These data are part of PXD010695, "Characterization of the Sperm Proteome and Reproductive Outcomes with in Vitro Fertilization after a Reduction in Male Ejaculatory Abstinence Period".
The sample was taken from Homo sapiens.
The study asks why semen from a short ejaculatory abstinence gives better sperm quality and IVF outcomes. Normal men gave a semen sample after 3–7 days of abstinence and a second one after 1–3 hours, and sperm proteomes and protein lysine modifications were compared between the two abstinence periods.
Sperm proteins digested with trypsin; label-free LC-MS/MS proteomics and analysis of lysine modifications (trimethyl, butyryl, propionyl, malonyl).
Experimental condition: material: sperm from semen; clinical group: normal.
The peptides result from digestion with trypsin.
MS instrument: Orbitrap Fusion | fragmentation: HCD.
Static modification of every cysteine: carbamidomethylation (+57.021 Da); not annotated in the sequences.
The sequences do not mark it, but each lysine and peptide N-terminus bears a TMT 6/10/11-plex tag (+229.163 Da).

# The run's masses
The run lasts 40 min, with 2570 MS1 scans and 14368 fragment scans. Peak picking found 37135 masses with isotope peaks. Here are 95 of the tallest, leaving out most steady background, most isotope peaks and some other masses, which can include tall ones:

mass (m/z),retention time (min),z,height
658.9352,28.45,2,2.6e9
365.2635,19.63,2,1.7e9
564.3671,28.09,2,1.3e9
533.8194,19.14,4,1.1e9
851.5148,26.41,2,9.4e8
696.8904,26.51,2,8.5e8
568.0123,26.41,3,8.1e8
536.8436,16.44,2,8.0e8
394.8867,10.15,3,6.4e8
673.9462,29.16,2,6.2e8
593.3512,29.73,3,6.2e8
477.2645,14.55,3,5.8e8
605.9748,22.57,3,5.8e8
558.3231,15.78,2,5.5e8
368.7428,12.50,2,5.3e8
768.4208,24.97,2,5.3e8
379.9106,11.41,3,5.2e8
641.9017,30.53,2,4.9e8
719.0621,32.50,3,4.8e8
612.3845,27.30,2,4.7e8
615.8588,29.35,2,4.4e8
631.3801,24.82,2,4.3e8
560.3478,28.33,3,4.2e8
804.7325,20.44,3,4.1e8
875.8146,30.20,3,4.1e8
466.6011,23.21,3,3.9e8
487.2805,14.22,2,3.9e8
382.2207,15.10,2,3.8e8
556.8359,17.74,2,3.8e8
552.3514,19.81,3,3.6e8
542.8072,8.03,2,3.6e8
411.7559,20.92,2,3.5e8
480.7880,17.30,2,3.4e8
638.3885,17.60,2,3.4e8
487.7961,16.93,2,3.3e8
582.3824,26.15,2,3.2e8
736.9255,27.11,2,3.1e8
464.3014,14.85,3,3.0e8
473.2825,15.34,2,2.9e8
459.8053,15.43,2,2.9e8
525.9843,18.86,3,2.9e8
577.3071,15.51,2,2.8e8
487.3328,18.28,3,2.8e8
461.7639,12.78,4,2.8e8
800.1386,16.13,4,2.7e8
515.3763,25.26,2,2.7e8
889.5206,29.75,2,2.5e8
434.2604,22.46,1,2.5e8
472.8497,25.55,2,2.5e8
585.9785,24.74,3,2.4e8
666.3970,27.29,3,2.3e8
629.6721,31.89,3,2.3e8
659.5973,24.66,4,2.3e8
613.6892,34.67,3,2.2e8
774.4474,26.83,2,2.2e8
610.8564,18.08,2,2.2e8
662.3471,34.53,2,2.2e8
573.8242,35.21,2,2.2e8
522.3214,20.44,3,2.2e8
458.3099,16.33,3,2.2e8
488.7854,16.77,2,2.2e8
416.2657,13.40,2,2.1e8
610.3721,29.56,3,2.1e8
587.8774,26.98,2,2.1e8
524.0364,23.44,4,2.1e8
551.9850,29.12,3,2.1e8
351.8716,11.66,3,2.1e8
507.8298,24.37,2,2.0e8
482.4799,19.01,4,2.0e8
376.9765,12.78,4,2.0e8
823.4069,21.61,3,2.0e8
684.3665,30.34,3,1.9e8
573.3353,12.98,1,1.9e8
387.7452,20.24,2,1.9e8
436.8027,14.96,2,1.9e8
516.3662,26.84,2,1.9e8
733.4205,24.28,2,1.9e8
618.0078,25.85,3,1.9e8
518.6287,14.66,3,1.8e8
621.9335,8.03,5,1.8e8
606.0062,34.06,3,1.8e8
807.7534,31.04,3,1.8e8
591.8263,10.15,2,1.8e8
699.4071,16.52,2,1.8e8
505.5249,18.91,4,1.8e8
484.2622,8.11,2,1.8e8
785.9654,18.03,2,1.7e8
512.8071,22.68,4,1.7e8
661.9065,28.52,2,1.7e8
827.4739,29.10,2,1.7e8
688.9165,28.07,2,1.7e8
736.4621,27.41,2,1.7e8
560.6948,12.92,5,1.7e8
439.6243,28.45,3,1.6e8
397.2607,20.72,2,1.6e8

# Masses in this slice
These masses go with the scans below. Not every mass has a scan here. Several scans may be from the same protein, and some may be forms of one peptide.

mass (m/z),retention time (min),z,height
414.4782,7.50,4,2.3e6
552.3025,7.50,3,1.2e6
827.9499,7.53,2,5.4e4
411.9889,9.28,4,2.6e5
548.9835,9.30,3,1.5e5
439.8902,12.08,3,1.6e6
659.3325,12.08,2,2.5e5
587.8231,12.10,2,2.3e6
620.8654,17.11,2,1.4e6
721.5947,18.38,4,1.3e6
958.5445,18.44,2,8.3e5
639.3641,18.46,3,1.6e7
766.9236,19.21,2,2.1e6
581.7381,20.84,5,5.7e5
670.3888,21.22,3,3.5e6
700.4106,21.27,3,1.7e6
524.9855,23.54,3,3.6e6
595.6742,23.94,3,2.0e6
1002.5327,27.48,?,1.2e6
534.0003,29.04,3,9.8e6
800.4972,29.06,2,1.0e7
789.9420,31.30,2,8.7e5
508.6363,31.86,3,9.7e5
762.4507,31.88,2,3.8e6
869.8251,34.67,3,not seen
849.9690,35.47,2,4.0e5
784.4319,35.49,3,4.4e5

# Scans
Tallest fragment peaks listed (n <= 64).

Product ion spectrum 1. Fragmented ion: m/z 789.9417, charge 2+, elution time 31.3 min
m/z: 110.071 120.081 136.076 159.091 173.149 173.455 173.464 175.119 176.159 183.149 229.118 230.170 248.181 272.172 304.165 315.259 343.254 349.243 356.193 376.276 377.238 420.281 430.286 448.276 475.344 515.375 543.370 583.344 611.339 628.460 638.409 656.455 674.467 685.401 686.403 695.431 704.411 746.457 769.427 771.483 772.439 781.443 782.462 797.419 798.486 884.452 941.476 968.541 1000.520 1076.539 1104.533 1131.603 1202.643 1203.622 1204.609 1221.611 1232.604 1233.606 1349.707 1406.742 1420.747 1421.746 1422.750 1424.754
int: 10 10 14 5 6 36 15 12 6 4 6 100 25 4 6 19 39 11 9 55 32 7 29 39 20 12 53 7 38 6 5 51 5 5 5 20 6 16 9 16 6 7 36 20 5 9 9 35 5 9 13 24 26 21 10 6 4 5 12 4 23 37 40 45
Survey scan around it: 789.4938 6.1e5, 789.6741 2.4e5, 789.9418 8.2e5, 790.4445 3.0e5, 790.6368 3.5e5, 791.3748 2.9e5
Labelled peaks:
  376.276 y1 +K
  475.344 y2 +V
  638.409 y3 +Y
  695.431 y4 +G
  782.462 y5 +S
  968.541 y6 +W
  1131.603 y7 +Y
  1202.643 y8 +A
  377.238 b1 +F
  448.276 b2 +A
  611.339 b3 +Y
  797.419 b4 +W
  884.452 b5 +S
  941.476 b6 +G
  1104.533 b7 +Y
  349.243 a1
  420.281 a2
  583.344 a3
  769.427 a4
  1076.539 a7
  120.081 Imm-F
  136.076 Imm-Y
  159.091 Imm-W
  230.170 cleaved tag
Peptide call: FAYWSGYVK 0.99
Protein: Nucleoporin NUP188 (NUP188, Q5SRE5)

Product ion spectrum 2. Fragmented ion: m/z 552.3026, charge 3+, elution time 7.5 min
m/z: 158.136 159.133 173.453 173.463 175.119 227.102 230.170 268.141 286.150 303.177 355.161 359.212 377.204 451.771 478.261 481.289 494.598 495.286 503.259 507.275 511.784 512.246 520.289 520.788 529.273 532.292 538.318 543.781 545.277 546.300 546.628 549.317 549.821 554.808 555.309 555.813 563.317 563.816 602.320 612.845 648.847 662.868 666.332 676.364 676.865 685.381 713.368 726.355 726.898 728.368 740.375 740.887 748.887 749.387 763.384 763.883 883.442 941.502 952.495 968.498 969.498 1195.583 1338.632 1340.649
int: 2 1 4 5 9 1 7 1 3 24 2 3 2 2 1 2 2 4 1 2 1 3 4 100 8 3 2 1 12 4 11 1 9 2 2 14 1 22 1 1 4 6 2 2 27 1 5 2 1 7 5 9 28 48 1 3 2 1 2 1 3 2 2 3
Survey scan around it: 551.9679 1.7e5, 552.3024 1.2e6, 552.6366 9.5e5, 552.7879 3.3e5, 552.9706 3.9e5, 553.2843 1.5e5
Labelled peaks:
  175.119 y1 +R
  303.177 y2 +Q
  529.273 y4 +PE
  666.332 y5 +H
  555.813 y7^2 +KS
  648.847 y9^2 +AD
  359.212 b1 +E
  545.277 b3 +AD
  451.771 b4^2 +K
  495.286 b5^2 +S
  563.816 b6^2 +H
  676.865 b8^2 +PE
  740.887 b9^2 +Q
  286.150 y2-NH3
  512.246 y4-NH3
  554.808 b6-H2O^2
  546.300 precursor-H2O^3
  546.628 precursor-NH3^3
  355.161 int. PEQ
  230.170 cleaved tag
  555.309 b6-H2O^2 isotope
Peptide call: EADKSHPEQR 0.99
Protein: Na(+)/H(+) exchange regulatory cofactor NHE-RF1 (NHERF1, O14745)

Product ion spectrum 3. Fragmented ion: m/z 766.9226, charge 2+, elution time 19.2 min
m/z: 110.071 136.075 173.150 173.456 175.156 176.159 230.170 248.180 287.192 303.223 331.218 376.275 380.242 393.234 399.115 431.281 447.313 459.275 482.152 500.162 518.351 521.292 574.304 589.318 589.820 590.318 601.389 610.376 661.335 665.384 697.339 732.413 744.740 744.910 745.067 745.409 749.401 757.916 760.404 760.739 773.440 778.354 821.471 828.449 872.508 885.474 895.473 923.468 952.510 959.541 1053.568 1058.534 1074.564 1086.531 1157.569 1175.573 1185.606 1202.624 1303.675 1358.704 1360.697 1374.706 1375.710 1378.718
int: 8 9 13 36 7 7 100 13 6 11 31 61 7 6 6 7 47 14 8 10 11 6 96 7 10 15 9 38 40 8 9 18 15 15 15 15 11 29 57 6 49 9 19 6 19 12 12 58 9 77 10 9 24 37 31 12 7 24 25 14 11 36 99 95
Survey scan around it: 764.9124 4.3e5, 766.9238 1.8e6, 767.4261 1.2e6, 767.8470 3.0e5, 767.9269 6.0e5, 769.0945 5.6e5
Labelled peaks:
  376.275 y1 +K
  447.313 y2 +A
  610.376 y3 +Y
  773.440 y4 +Y
  872.508 y5 +V
  959.541 y6 +S
  1074.564 y7 +D
  1202.624 y8 +Q
  331.218 b1 +T
  459.275 b2 +Q
  574.304 b3 +D
  661.335 b4 +S
  760.404 b5 +V
  923.468 b6 +Y
  1086.531 b7 +Y
  1157.569 b8 +A
  1185.606 y8-NH3
  303.223 a1
  431.281 a2
  732.413 a5
  895.473 a6
  1058.534 a7
  757.916 precursor-H2O^2
  136.075 Imm-Y
  230.170 cleaved tag
Peptide call: TQDSVYYAK 0.99
Protein: Doublecortin domain-containing protein 2C (DCDC2C, A8MYV0)

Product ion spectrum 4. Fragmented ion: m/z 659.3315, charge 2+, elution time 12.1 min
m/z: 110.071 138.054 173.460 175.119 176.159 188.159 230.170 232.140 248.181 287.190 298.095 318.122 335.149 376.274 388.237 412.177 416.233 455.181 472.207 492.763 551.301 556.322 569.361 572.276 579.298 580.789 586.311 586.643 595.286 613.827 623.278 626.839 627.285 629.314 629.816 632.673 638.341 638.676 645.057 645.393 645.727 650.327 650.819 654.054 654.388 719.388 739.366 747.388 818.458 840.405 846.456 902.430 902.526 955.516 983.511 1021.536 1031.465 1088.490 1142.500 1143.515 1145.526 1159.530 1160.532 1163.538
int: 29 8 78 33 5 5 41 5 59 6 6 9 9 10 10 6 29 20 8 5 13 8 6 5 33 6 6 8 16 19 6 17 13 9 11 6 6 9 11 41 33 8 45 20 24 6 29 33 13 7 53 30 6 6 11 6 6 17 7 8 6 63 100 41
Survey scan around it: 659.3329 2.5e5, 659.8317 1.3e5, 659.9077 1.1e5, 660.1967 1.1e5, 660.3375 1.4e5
Labelled peaks:
  175.119 y1 +R
  335.149 y2 +C
  472.207 y3 +H
  739.366 y6 +PAV
  902.430 y7 +Y
  1031.465 y8 +E
  287.190 b1 +G
  416.233 b2 +E
  579.298 b3 +Y
  747.388 b5 +PA
  846.456 b6 +V
  983.511 b7 +H
  572.276 b8^2 +C
  318.122 y2-NH3
  455.181 y3-NH3
  388.237 a2
  551.301 a3
  719.388 a5
  818.458 a6
  955.516 a7
  650.327 precursor-H2O^2
  650.819 precursor-NH3^2
  110.071 Imm-H
  230.170 cleaved tag
Peptide call: GEYPAVHCR 0.99
Protein: Solute carrier family 15 member 2 (SLC15A2, Q16348)

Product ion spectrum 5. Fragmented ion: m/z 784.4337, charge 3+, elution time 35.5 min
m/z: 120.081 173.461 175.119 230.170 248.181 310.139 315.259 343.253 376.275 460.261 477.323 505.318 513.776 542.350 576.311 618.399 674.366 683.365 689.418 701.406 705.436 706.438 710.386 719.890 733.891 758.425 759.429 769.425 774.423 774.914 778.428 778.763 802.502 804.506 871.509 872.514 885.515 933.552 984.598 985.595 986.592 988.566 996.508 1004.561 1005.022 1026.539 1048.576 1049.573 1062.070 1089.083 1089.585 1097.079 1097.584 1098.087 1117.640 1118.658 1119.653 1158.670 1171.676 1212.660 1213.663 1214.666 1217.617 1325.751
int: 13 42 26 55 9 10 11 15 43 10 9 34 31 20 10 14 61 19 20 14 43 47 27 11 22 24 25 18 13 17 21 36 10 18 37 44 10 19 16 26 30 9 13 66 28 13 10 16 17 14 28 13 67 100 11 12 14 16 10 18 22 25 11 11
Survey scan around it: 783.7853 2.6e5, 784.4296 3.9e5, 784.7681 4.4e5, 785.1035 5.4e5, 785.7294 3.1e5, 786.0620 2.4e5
Labelled peaks:
  175.119 y1 +R
  576.311 y5
  885.515 y8 +VPL
  1212.660 y11 +PET
  1325.751 y12 +I
  1005.022 y18^2
  343.253 b1 +I
  542.350 b3 +AQ
  689.418 b4 +F
  802.502 b5 +L
  1026.539 b7 +SD[+21.9819]
  769.425 y7-NH3
  1097.584 y10-H2O
  996.508 y18-NH3^2
  872.514 b6-NH3
  315.259 a1
  778.428 precursor-H2O^3
  778.763 precursor-NH3^3
  120.081 Imm-F
  230.170 cleaved tag
  1213.663 y11 isotope
  1214.666 y11 2nd isotope
Peptide call: IAQFLSDIPETVPLSTVNR and a sodium ion in place of a proton (+21.982 Da), position not fixed by the fragments 0.90
Protein: 3-ketoacyl-CoA thiolase, peroxisomal (ACAA1, P09110)

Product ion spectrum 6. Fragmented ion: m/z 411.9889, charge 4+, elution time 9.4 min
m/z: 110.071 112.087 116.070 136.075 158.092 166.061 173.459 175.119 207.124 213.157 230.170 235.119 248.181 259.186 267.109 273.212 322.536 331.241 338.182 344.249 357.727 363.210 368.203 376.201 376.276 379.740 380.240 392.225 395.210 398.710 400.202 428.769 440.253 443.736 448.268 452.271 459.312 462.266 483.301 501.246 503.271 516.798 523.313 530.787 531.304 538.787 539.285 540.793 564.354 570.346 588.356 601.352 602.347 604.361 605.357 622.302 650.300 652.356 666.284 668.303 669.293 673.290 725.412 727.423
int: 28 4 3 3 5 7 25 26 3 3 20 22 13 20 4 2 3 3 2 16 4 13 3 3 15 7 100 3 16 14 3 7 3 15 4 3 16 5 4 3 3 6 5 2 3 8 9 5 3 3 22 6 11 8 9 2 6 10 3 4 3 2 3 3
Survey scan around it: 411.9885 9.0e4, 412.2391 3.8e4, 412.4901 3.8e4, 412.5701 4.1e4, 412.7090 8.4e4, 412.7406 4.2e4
Labelled peaks:
  376.276 y1 +K
  523.313 y2 +M[+15.9949]
  652.356 y3 +E
  395.210 y4^2 +H
  443.736 y5^2 +P
  501.246 y6^2 +D
  380.240 b3^2 +KGD
  428.769 b4^2 +P
  459.312 y2-CH4SO
  588.356 y3-CH4SO
  725.412 y4-CH4SO
  363.210 y4-CH4SO^2
  110.071 Imm-H
  230.170 cleaved tag
Peptide call: KGDPHEM[+15.9949]K 0.99
Protein: NADH dehydrogenase [ubiquinone] 1 alpha subcomplex subunit 10, mitochondrial (NDUFA10, O95299)

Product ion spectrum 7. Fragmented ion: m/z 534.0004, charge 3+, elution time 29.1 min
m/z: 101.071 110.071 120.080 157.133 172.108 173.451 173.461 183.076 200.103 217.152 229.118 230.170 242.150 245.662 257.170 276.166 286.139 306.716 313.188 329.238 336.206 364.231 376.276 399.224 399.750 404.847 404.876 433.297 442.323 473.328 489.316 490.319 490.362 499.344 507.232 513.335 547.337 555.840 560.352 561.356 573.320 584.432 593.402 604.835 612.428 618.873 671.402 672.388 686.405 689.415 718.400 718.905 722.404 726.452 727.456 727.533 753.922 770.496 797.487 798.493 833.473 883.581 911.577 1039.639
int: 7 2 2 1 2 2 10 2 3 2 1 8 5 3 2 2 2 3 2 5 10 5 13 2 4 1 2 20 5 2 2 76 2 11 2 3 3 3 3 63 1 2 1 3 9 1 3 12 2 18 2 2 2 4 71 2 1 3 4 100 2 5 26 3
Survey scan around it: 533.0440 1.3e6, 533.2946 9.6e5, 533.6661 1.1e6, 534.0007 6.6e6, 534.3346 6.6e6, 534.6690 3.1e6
Labelled peaks:
  376.276 y1 +K
  433.297 y2 +G
  217.152 y2^2
  490.319 y3 +G
  245.662 y3^2
  561.356 y4 +A
  689.415 y5 +Q
  329.238 b1 +V
  442.323 b2 +L
  499.344 b3 +G
  612.428 b4 +L
  727.456 b5 +D
  798.493 b6 +A
  911.577 b7 +L
  1039.639 b8 +Q
  672.388 y5-NH3
  584.432 a4
  770.496 a6
  883.581 a7
  172.108 int. QA-CO
  200.103 int. QA
  229.118 int. LD
  242.150 int. LQ
  286.139 int. GLD
  313.188 int. ALQ
  399.224 int. LGLD
  101.071 Imm-Q
  230.170 cleaved tag
Peptide call: VLGLDALQAGGK 0.99
Protein: Doublecortin domain-containing protein 2C (DCDC2C, A8MYV0)

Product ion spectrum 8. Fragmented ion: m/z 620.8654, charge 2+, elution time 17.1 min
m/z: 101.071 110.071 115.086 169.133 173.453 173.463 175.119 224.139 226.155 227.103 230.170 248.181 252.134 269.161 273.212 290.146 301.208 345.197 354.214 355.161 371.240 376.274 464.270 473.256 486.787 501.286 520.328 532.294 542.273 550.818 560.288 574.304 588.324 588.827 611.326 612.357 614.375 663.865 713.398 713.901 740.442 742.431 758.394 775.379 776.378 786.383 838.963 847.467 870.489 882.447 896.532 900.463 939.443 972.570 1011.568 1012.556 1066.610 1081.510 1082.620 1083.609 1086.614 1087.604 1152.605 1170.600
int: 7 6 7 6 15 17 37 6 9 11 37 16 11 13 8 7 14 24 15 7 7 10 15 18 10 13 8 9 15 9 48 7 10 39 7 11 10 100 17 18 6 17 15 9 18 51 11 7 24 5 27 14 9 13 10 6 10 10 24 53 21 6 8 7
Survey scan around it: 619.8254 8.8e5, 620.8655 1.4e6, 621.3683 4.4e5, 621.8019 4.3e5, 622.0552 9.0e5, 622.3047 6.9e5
Labelled peaks:
  175.119 y1 +R
  371.240 y3 +PV
  740.442 y6 +LQQ
  896.532 y8 +GV
  345.197 b1 +D
  501.286 b3 +GV
  614.375 b4 +L
  742.431 b5 +Q
  870.489 b6 +Q
  1066.610 b8 +PV
  354.214 y3-NH3
  612.357 precursor-NH3^2
  101.071 Imm-Q
  230.170 cleaved tag
Peptide call: DGVLQQPVR 0.99
Protein: Elongator complex protein 2 (ELP2, Q6IA86)

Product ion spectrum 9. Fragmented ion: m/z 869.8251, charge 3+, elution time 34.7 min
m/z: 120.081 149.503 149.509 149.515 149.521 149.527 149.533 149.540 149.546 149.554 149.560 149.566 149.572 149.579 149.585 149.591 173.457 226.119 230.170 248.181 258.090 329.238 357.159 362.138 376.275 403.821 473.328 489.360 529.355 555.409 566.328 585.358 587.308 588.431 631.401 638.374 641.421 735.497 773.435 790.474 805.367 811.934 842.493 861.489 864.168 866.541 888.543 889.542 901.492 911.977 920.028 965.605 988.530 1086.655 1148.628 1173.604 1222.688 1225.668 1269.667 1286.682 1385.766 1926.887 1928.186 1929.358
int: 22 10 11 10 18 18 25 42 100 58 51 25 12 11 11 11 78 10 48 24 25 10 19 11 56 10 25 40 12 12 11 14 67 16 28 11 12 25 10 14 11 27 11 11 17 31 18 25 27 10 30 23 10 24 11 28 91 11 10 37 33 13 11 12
Labelled peaks:
  376.275 y1 +K
  489.360 y2 +L
  588.431 y3 +V
  735.497 y4 +F
  866.541 y5 +M
  965.605 y6 +V
  1222.688 y8 +PC
  585.358 b4
  773.435 b6 +ST
  901.492 b7 +Q
  988.530 b8 +S
  1173.604 b10 +QG
  1286.682 b11 +L
  1385.766 b12 +V
  1269.667 b11-NH3
  357.159 int. VPC
  120.081 Imm-F
  230.170 cleaved tag
Peptide call: GQLGSTQSQGLVPCVMFVLK 0.90
Protein: Nucleoporin NUP188 (NUP188, Q5SRE5)

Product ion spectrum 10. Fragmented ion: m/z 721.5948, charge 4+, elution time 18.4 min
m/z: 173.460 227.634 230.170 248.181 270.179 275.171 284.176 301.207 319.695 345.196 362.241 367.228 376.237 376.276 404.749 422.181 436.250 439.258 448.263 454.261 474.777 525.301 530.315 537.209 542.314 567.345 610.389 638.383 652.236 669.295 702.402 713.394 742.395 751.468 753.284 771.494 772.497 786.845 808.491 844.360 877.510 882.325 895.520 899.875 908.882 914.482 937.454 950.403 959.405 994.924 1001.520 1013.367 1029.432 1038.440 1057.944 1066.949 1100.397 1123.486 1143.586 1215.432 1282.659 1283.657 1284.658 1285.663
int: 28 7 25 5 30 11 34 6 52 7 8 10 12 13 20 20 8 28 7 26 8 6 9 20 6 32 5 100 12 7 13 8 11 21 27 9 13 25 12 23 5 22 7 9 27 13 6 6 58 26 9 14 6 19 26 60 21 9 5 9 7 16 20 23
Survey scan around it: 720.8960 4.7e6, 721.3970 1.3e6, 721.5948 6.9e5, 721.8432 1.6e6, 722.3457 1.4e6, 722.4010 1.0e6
Labelled peaks:
  422.181 y3 +CSR
  537.209 y4 +D
  652.236 y5 +D
  753.284 y6 +T
  882.325 y7 +E
  1013.367 y8 +M
  1100.397 y9 +S
  1215.432 y10 +D
  786.845 y11^2 +K
  844.360 y12^2 +D
  908.882 y13^2 +E
  959.405 y14^2 +T
  994.924 y15^2 +A
  1038.440 y16^2 +S
  1066.949 y17^2 +G
  1123.486 y18^2 +L
  367.228 b1 +H
  454.261 b2 +S
  227.634 b2^2
  567.345 b3 +L
  284.176 b3^2
  638.383 b4 +A
  319.695 b4^2
  751.468 b5 +L
  376.237 b5^2
  808.491 b6 +G
  404.749 b6^2
  895.520 b7 +S
  448.263 b7^2
  1001.520 b15^2
  899.875 y13-H2O^2
  950.403 y14-H2O^2
  1029.432 y16-H2O^2
  1057.944 y17-H2O^2
  436.250 b2-H2O
  275.171 b3-H2O^2
  877.510 b7-H2O
  439.258 b7-H2O^2
  474.777 b8-H2O^2
  525.301 b9-H2O^2
  610.389 a4
  230.170 cleaved tag
Peptide call: HSLALGSATEDKDSMETDDCSR 0.99
Protein: Nucleoporin NUP188 (NUP188, Q5SRE5)
Probable second peptide in the scan: AAASPDYYK/2 at m/z 722.40, with y1 376.276, b4 530.315, y3 702.402, b6 742.395, y5 914.482, y8 1143.586

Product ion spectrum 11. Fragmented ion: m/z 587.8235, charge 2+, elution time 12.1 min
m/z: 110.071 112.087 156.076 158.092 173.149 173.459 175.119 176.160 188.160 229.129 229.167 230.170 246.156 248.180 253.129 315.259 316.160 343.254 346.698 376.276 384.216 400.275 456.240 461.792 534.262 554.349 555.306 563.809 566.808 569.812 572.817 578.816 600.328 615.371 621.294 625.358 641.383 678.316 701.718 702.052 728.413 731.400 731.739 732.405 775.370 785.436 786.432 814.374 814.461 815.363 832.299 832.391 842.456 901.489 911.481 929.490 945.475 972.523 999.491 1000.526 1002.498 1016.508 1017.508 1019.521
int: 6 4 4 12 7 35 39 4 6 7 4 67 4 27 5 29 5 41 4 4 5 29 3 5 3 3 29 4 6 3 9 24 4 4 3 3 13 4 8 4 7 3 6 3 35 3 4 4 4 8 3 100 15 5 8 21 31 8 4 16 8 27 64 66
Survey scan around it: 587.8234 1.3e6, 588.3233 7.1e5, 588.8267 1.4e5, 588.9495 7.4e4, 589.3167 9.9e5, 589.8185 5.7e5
Labelled peaks:
  175.119 y1 +R
  246.156 y2 +A
  534.262 y6
  621.294 y7 +S
  678.316 y8 +G
  775.370 y9 +P
  832.391 y10 +G
  343.254 b1 +L
  400.275 b2 +G
  554.349 b4 +PG
  641.383 b5 +S
  728.413 b6 +S
  785.436 b7 +G
  842.456 b8 +G
  929.490 b9 +S
  1000.526 b10 +A
  158.092 y1-NH3
  229.129 y2-NH3
  316.160 y3-NH3
  814.374 y10-H2O
  815.363 y10-NH3
  911.481 b9-H2O
  315.259 a1
  814.461 a8
  901.489 a9
  578.816 precursor-H2O^2
  112.087 Imm-R-NH3
  230.170 cleaved tag
Peptide call: LGPGSSGGSAR 0.99
Protein: Transmembrane protein 11, mitochondrial (TMEM11, P17152)

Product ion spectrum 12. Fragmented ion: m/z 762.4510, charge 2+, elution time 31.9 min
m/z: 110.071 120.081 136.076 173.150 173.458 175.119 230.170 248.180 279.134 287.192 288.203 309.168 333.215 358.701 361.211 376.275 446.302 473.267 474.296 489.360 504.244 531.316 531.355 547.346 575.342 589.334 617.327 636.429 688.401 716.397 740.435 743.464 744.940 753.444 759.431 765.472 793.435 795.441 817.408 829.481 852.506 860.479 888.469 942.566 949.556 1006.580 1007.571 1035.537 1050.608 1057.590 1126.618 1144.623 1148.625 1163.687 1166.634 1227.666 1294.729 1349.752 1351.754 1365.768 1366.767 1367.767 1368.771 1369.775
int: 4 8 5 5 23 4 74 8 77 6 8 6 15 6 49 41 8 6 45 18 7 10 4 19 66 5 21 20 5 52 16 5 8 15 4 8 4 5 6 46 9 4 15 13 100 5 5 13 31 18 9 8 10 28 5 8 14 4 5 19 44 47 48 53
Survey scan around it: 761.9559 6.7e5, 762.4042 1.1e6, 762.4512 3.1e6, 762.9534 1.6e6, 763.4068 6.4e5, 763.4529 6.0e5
Labelled peaks:
  376.275 y1 +K
  489.360 y2 +L
  636.429 y3 +F
  765.472 y4 +E
  852.506 y5 +S
  949.556 y6 +P
  1050.608 y7 +T
  1163.687 y8 +L
  361.211 b1 +M
  474.296 b2 +L
  575.342 b3 +T
  759.431 b5 +PS
  888.469 b6 +E
  1035.537 b7 +F
  1148.625 b8 +L
  333.215 a1
  446.302 a2
  547.346 a3
  860.479 a6
  753.444 precursor-H2O^2
  120.081 Imm-F
  230.170 cleaved tag
Peptide call: MLTPSEFLK 0.99
Protein: Hydrocephalus-inducing protein homolog (HYDIN, Q4G0P3)

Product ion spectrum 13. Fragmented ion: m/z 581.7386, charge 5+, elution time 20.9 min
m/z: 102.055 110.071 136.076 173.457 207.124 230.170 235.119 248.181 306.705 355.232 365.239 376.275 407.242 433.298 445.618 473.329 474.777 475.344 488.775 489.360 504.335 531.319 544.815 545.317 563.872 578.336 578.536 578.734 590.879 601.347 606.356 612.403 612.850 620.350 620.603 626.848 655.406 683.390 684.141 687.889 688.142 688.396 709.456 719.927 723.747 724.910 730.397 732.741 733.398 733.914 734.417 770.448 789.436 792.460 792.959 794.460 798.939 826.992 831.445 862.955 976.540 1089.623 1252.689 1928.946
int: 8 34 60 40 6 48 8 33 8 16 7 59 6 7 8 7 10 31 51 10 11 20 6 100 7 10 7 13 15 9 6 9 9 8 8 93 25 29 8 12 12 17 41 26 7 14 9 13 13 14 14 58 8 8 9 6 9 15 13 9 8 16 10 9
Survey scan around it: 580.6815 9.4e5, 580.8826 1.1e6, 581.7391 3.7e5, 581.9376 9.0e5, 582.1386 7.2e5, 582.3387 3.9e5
Labelled peaks:
  376.275 y1 +K
  475.344 y2 +V
  612.403 y3 +H
  306.705 y3^2
  709.456 y4 +P
  355.232 y4^2
  590.879 y6^2 +NK
  655.406 y7^2 +E
  719.927 y8^2 +E
  770.448 y9^2 +T
  826.992 y10^2 +I
  407.242 b6^2
  976.540 b7 +Y
  488.775 b7^2
  1089.623 b8 +I
  545.317 b8^2
  1252.689 b9 +Y
  626.848 b9^2
  683.390 b10^2 +I
  733.914 b11^2 +T
  862.955 b13^2 +EE
  732.741 b15^3 +NK
  724.910 b11-H2O^2
  789.436 b12-H2O^2
  578.336 precursor-NH3^5
  207.124 int. PH-CO
  235.119 int. PH
  601.347 int. ENK
  730.397 int. EENK
  102.055 Imm-E
  110.071 Imm-H
  136.076 Imm-Y
  230.170 cleaved tag
  578.536 precursor-NH3^5 isotope
  578.734 precursor-NH3^5 2nd isotope
  734.417 b11^2 isotope
Peptide call: GRPTTAYIYITEENKPHVK 0.99
Protein: Hydrocephalus-inducing protein homolog (HYDIN, Q4G0P3)

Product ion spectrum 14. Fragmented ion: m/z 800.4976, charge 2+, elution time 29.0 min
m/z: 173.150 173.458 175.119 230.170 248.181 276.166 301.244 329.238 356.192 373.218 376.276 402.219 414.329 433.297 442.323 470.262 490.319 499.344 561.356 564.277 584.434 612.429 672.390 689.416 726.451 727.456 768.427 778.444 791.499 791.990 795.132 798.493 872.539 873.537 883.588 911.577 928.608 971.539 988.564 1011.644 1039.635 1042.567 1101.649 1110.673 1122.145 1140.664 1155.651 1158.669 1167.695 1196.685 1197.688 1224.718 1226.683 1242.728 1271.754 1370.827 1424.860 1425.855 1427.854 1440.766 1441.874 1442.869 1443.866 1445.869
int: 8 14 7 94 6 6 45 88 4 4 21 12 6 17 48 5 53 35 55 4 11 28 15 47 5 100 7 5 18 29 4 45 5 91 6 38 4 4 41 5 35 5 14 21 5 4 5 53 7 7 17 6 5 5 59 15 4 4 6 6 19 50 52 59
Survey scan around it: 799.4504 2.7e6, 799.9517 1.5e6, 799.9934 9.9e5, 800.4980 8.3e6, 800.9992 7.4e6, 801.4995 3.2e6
The same neutral mass as scan 7, at another charge and at about the same time. Recurring here: that scan's b6, b7, b8, y1, y2, y3, y4 and y5.
Labelled peaks:
  376.276 y1 +K
  433.297 y2 +G
  490.319 y3 +G
  561.356 y4 +A
  689.416 y5 +Q
  873.537 y7 +AL
  988.564 y8 +D
  1101.649 y9 +L
  1158.669 y10 +G
  1271.754 y11 +L
  329.238 b1 +V
  442.323 b2 +L
  499.344 b3 +G
  612.429 b4 +L
  727.456 b5 +D
  798.493 b6 +A
  911.577 b7 +L
  1039.635 b8 +Q
  1110.673 b9 +A
  1167.695 b10 +G
  1224.718 b11 +G
  672.390 y5-NH3
  971.539 y8-NH3
  1140.664 y10-H2O
  301.244 a1
  414.329 a2
  584.434 a4
  883.588 a7
  1011.644 a8
  791.990 precursor-NH3^2
  230.170 cleaved tag
Peptide call: VLGLDALQAGGK 0.99
Protein: Doublecortin domain-containing protein 2C (DCDC2C, A8MYV0)

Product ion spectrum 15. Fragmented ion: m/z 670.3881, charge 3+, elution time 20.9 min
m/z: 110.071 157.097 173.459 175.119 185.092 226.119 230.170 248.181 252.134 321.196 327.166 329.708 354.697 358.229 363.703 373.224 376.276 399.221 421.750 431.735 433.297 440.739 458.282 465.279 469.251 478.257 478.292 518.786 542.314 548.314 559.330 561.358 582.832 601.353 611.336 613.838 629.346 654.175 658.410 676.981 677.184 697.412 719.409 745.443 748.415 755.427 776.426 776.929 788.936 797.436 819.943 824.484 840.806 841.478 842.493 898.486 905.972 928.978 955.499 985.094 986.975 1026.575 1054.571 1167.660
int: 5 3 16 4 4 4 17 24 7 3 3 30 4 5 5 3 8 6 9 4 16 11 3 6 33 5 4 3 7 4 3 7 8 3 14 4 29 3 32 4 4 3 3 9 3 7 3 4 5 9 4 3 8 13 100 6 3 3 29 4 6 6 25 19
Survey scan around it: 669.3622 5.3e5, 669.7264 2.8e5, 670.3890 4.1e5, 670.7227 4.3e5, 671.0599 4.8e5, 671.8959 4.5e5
Labelled peaks:
  376.276 y1 +K
  433.297 y2 +G
  561.358 y3 +Q
  658.410 y4 +P
  329.708 y4^2
  745.443 y5 +S
  373.224 y5^2
  842.493 y6 +P
  421.750 y6^2
  478.292 y7^2 +L
  358.229 b2 +GA
  542.314 b4 +PS
  629.346 b5 +S
  797.436 b7 +PA
  898.486 b8 +T
  955.499 b9 +G
  1054.571 b10 +V
  1167.660 b11 +L
  321.196 y4-NH3^2
  824.484 y6-H2O
  611.336 b5-H2O
  601.353 a5
  1026.575 a10
  157.097 int. GV
  185.092 int. PS
  226.119 int. PQ
  327.166 int. PATG
  230.170 cleaved tag
Peptide call: GAPSSPATGVLPSPQGK 0.99
Protein: Nucleoporin NUP188 (NUP188, Q5SRE5)

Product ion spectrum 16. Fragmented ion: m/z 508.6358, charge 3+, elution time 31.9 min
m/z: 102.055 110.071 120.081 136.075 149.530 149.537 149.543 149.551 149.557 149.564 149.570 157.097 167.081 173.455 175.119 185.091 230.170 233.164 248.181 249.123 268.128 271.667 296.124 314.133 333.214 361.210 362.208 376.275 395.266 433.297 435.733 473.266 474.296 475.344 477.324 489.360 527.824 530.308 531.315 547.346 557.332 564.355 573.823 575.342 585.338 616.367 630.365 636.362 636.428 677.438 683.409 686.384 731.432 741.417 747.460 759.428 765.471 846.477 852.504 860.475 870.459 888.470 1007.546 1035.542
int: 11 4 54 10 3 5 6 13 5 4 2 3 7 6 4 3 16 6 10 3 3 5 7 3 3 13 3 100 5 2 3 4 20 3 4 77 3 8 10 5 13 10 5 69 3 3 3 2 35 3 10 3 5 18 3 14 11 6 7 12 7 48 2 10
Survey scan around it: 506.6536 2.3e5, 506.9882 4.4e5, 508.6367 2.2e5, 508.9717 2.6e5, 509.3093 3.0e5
Same neutral mass as scan 12, at another charge and at about the same time. Shared peaks include that scan's b5, b6, b7, y1, y2, y3, y4 and y5.
Labelled peaks:
  376.275 y1 +K
  489.360 y2 +L
  636.428 y3 +F
  765.471 y4 +E
  852.504 y5 +S
  361.210 b1 +M
  474.296 b2 +L
  575.342 b3 +T
  759.428 b5 +PS
  888.470 b6 +E
  1035.542 b7 +F
  747.460 y4-H2O
  557.332 b3-H2O
  741.417 b5-H2O
  870.459 b6-H2O
  333.214 a1
  547.346 a3
  731.432 a5
  860.475 a6
  1007.546 a7
  157.097 int. PS-CO
  167.081 int. PS-H2O
  185.091 int. PS
  296.124 int. PSE-H2O
  314.133 int. PSE
  102.055 Imm-E
  120.081 Imm-F
  230.170 cleaved tag
Peptide call: MLTPSEFLK 0.99
Protein: Hydrocephalus-inducing protein homolog (HYDIN, Q4G0P3)

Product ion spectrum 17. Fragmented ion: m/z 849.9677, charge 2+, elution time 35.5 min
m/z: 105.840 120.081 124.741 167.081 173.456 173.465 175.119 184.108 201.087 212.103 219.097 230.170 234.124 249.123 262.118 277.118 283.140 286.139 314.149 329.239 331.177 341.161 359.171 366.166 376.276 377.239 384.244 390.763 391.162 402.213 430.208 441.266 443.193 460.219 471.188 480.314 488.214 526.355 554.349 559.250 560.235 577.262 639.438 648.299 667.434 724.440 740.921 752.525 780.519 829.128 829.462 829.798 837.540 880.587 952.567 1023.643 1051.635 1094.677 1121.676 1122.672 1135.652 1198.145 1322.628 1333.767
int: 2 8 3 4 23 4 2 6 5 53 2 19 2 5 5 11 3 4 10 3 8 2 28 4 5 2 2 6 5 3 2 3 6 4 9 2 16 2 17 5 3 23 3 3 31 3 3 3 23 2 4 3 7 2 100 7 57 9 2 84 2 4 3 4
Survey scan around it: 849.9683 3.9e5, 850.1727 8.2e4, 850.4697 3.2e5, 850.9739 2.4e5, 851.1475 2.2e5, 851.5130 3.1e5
Labelled peaks:
  219.097 y2 +EA
  366.166 y3 +F
  577.262 y5 +PN
  648.299 y6 +A
  384.244 b2 +PG
  441.266 b3 +G
  554.349 b4 +L
  667.434 b5 +L
  780.519 b6 +L
  837.540 b7 +G
  952.567 b8 +D
  1051.635 b9 +V
  1122.672 b10 +A
  1333.767 b12 +PN
  201.087 y2-H2O
  559.250 y5-H2O
  560.235 y5-NH3
  526.355 a4
  639.438 a5
  752.525 a6
  1023.643 a9
  1094.677 a10
  184.108 int. PN-CO
  212.103 int. PN
  234.124 int. NF-CO
  249.123 int. FE-CO
  262.118 int. NF
  277.118 int. FE
  283.140 int. APN
  286.139 int. LGD
  359.171 int. PNF
  391.162 int. NFE
  430.208 int. APNF
  488.214 int. PNFE
  120.081 Imm-F
  230.170 cleaved tag
Peptide call: PGGLLLGDVAPNFEA 0.99
Protein: Peroxiredoxin-6 (PRDX6, P30041)

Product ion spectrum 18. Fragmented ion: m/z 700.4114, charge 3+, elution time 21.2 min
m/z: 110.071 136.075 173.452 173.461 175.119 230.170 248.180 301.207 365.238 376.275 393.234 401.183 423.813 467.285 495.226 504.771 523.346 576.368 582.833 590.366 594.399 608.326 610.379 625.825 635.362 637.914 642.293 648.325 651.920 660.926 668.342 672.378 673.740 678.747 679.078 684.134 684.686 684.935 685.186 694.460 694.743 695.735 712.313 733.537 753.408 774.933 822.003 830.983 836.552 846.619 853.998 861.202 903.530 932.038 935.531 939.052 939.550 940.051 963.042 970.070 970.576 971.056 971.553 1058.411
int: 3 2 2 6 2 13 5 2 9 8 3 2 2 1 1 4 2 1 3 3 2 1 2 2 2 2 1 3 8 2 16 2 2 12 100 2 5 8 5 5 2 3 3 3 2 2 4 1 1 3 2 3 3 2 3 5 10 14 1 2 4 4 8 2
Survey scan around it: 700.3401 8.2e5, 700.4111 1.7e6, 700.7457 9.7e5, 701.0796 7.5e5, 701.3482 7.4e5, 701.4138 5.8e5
Labelled peaks:
  376.275 y1 +K
  733.537 y2 +K
  846.619 y3 +L
  423.813 y3^2
  594.399 y7^2
  637.914 y8^2 +S
  694.460 y9^2 +L
  853.998 y12^2 +M[+15.9949]GD
  393.234 b1 +Y
  712.313 b4 +M[+15.9949]GD
  822.003 y12-CH4SO^2
  648.325 b4-CH4SO
  365.238 a1
  679.078 precursor-CH4SO^3
  136.075 Imm-Y
  230.170 cleaved tag
Peptide call: YM[+15.9949]GDLSGGQVLKK 0.90
Protein: Heme oxygenase 2 (HMOX2, P30519)

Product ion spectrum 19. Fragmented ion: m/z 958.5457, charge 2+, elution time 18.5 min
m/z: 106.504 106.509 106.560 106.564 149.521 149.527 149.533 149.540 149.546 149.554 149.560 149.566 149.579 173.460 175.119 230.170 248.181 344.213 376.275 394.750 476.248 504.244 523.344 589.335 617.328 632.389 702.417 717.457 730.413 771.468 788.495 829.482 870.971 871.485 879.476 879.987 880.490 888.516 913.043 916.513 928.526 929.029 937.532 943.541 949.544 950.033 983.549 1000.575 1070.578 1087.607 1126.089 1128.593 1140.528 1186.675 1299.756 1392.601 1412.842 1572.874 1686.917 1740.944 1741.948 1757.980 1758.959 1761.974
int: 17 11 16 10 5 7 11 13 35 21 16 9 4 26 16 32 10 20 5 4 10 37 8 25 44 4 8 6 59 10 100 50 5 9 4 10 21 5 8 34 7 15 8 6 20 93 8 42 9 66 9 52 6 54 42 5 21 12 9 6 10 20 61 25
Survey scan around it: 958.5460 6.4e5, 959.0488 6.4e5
Labelled peaks:
  175.119 y1 +R
  717.457 y5
  788.495 y6 +A
  1000.575 y8 +PD
  1087.607 y9 +S
  1186.675 y10 +V
  1299.756 y11 +I
  1412.842 y12 +I
  1572.874 y13 +C
  344.213 b1 +N
  504.244 b2 +C
  617.328 b3 +I
  730.413 b4 +I
  829.482 b5 +V
  916.513 b6 +S
  1128.593 b8 +PD
  871.485 b13^2
  771.468 y6-NH3
  983.549 y8-NH3
  1070.578 y9-NH3
  476.248 a2
  589.335 a3
  702.417 a4
  888.516 a6
  949.544 precursor-H2O^2
  950.033 precursor-NH3^2
  230.170 cleaved tag
Peptide call: NCIIVSPDAGGAKR 0.99
Protein: Ribose-phosphate pyrophosphokinase 2 (PRPS2, P11908) (or a close relative)

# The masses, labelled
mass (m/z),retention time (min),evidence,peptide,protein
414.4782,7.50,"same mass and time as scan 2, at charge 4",EADKSHPEQR,NHERF1
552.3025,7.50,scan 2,EADKSHPEQR,NHERF1
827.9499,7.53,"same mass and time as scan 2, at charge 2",EADKSHPEQR,NHERF1
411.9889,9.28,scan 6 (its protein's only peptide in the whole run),KGDPHEM[+15.9949]K,NDUFA10 (rests on one peptide)
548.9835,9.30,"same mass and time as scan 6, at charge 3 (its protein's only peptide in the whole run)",KGDPHEM[+15.9949]K,NDUFA10 (rests on one peptide)
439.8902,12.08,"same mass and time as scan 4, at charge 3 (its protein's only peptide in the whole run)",GEYPAVHCR,SLC15A2 (rests on one peptide)
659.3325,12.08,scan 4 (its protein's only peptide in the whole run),GEYPAVHCR,SLC15A2 (rests on one peptide)
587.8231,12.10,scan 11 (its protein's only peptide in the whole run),LGPGSSGGSAR,TMEM11 (rests on one peptide)
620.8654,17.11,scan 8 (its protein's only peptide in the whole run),DGVLQQPVR,ELP2 (rests on one peptide)
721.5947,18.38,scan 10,HSLALGSATEDKDSMETDDCSR,NUP188
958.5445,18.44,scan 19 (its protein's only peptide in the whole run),NCIIVSPDAGGAKR,PRPS2 (or a close relative) (rests on one peptide)
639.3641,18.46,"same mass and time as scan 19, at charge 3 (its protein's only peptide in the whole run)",NCIIVSPDAGGAKR,PRPS2 (or a close relative) (rests on one peptide)
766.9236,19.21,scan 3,TQDSVYYAK,DCDC2C
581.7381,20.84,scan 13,GRPTTAYIYITEENKPHVK,HYDIN
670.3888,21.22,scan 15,GAPSSPATGVLPSPQGK,NUP188
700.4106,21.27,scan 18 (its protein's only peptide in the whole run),YM[+15.9949]GDLSGGQVLKK,HMOX2 (rests on one peptide)
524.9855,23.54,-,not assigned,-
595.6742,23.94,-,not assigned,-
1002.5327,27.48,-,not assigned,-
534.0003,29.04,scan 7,VLGLDALQAGGK,DCDC2C
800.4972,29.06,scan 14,VLGLDALQAGGK,DCDC2C
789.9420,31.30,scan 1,FAYWSGYVK,NUP188
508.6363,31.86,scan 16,MLTPSEFLK,HYDIN
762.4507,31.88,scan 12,MLTPSEFLK,HYDIN
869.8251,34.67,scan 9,GQLGSTQSQGLVPCVMFVLK,NUP188
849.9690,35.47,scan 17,PGGLLLGDVAPNFEA,PRDX6
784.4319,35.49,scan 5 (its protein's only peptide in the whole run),"IAQFLSDIPETVPLSTVNR and a sodium ion in place of a proton (+21.982 Da), position not fixed by the fragments",ACAA1 (rests on one peptide)

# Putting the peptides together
- Scans 1, 9, 10 and 15: 4 peptides of Nucleoporin NUP188 (NUP188, Q5SRE5). These scans cover residues 693-712, 1072-1080, 1251-1272 and 1705-1721 of its 1749 residues.
- Scans 3, 7 and 14: 2 peptides of Doublecortin domain-containing protein 2C (DCDC2C, A8MYV0). These scans cover residues 72-83 and 260-268 of its 364 residues.
- Scans 12, 13 and 16: 2 peptides of Hydrocephalus-inducing protein homolog (HYDIN, Q4G0P3). These scans cover residues 45-53 and 3535-3553 of its 5121 residues.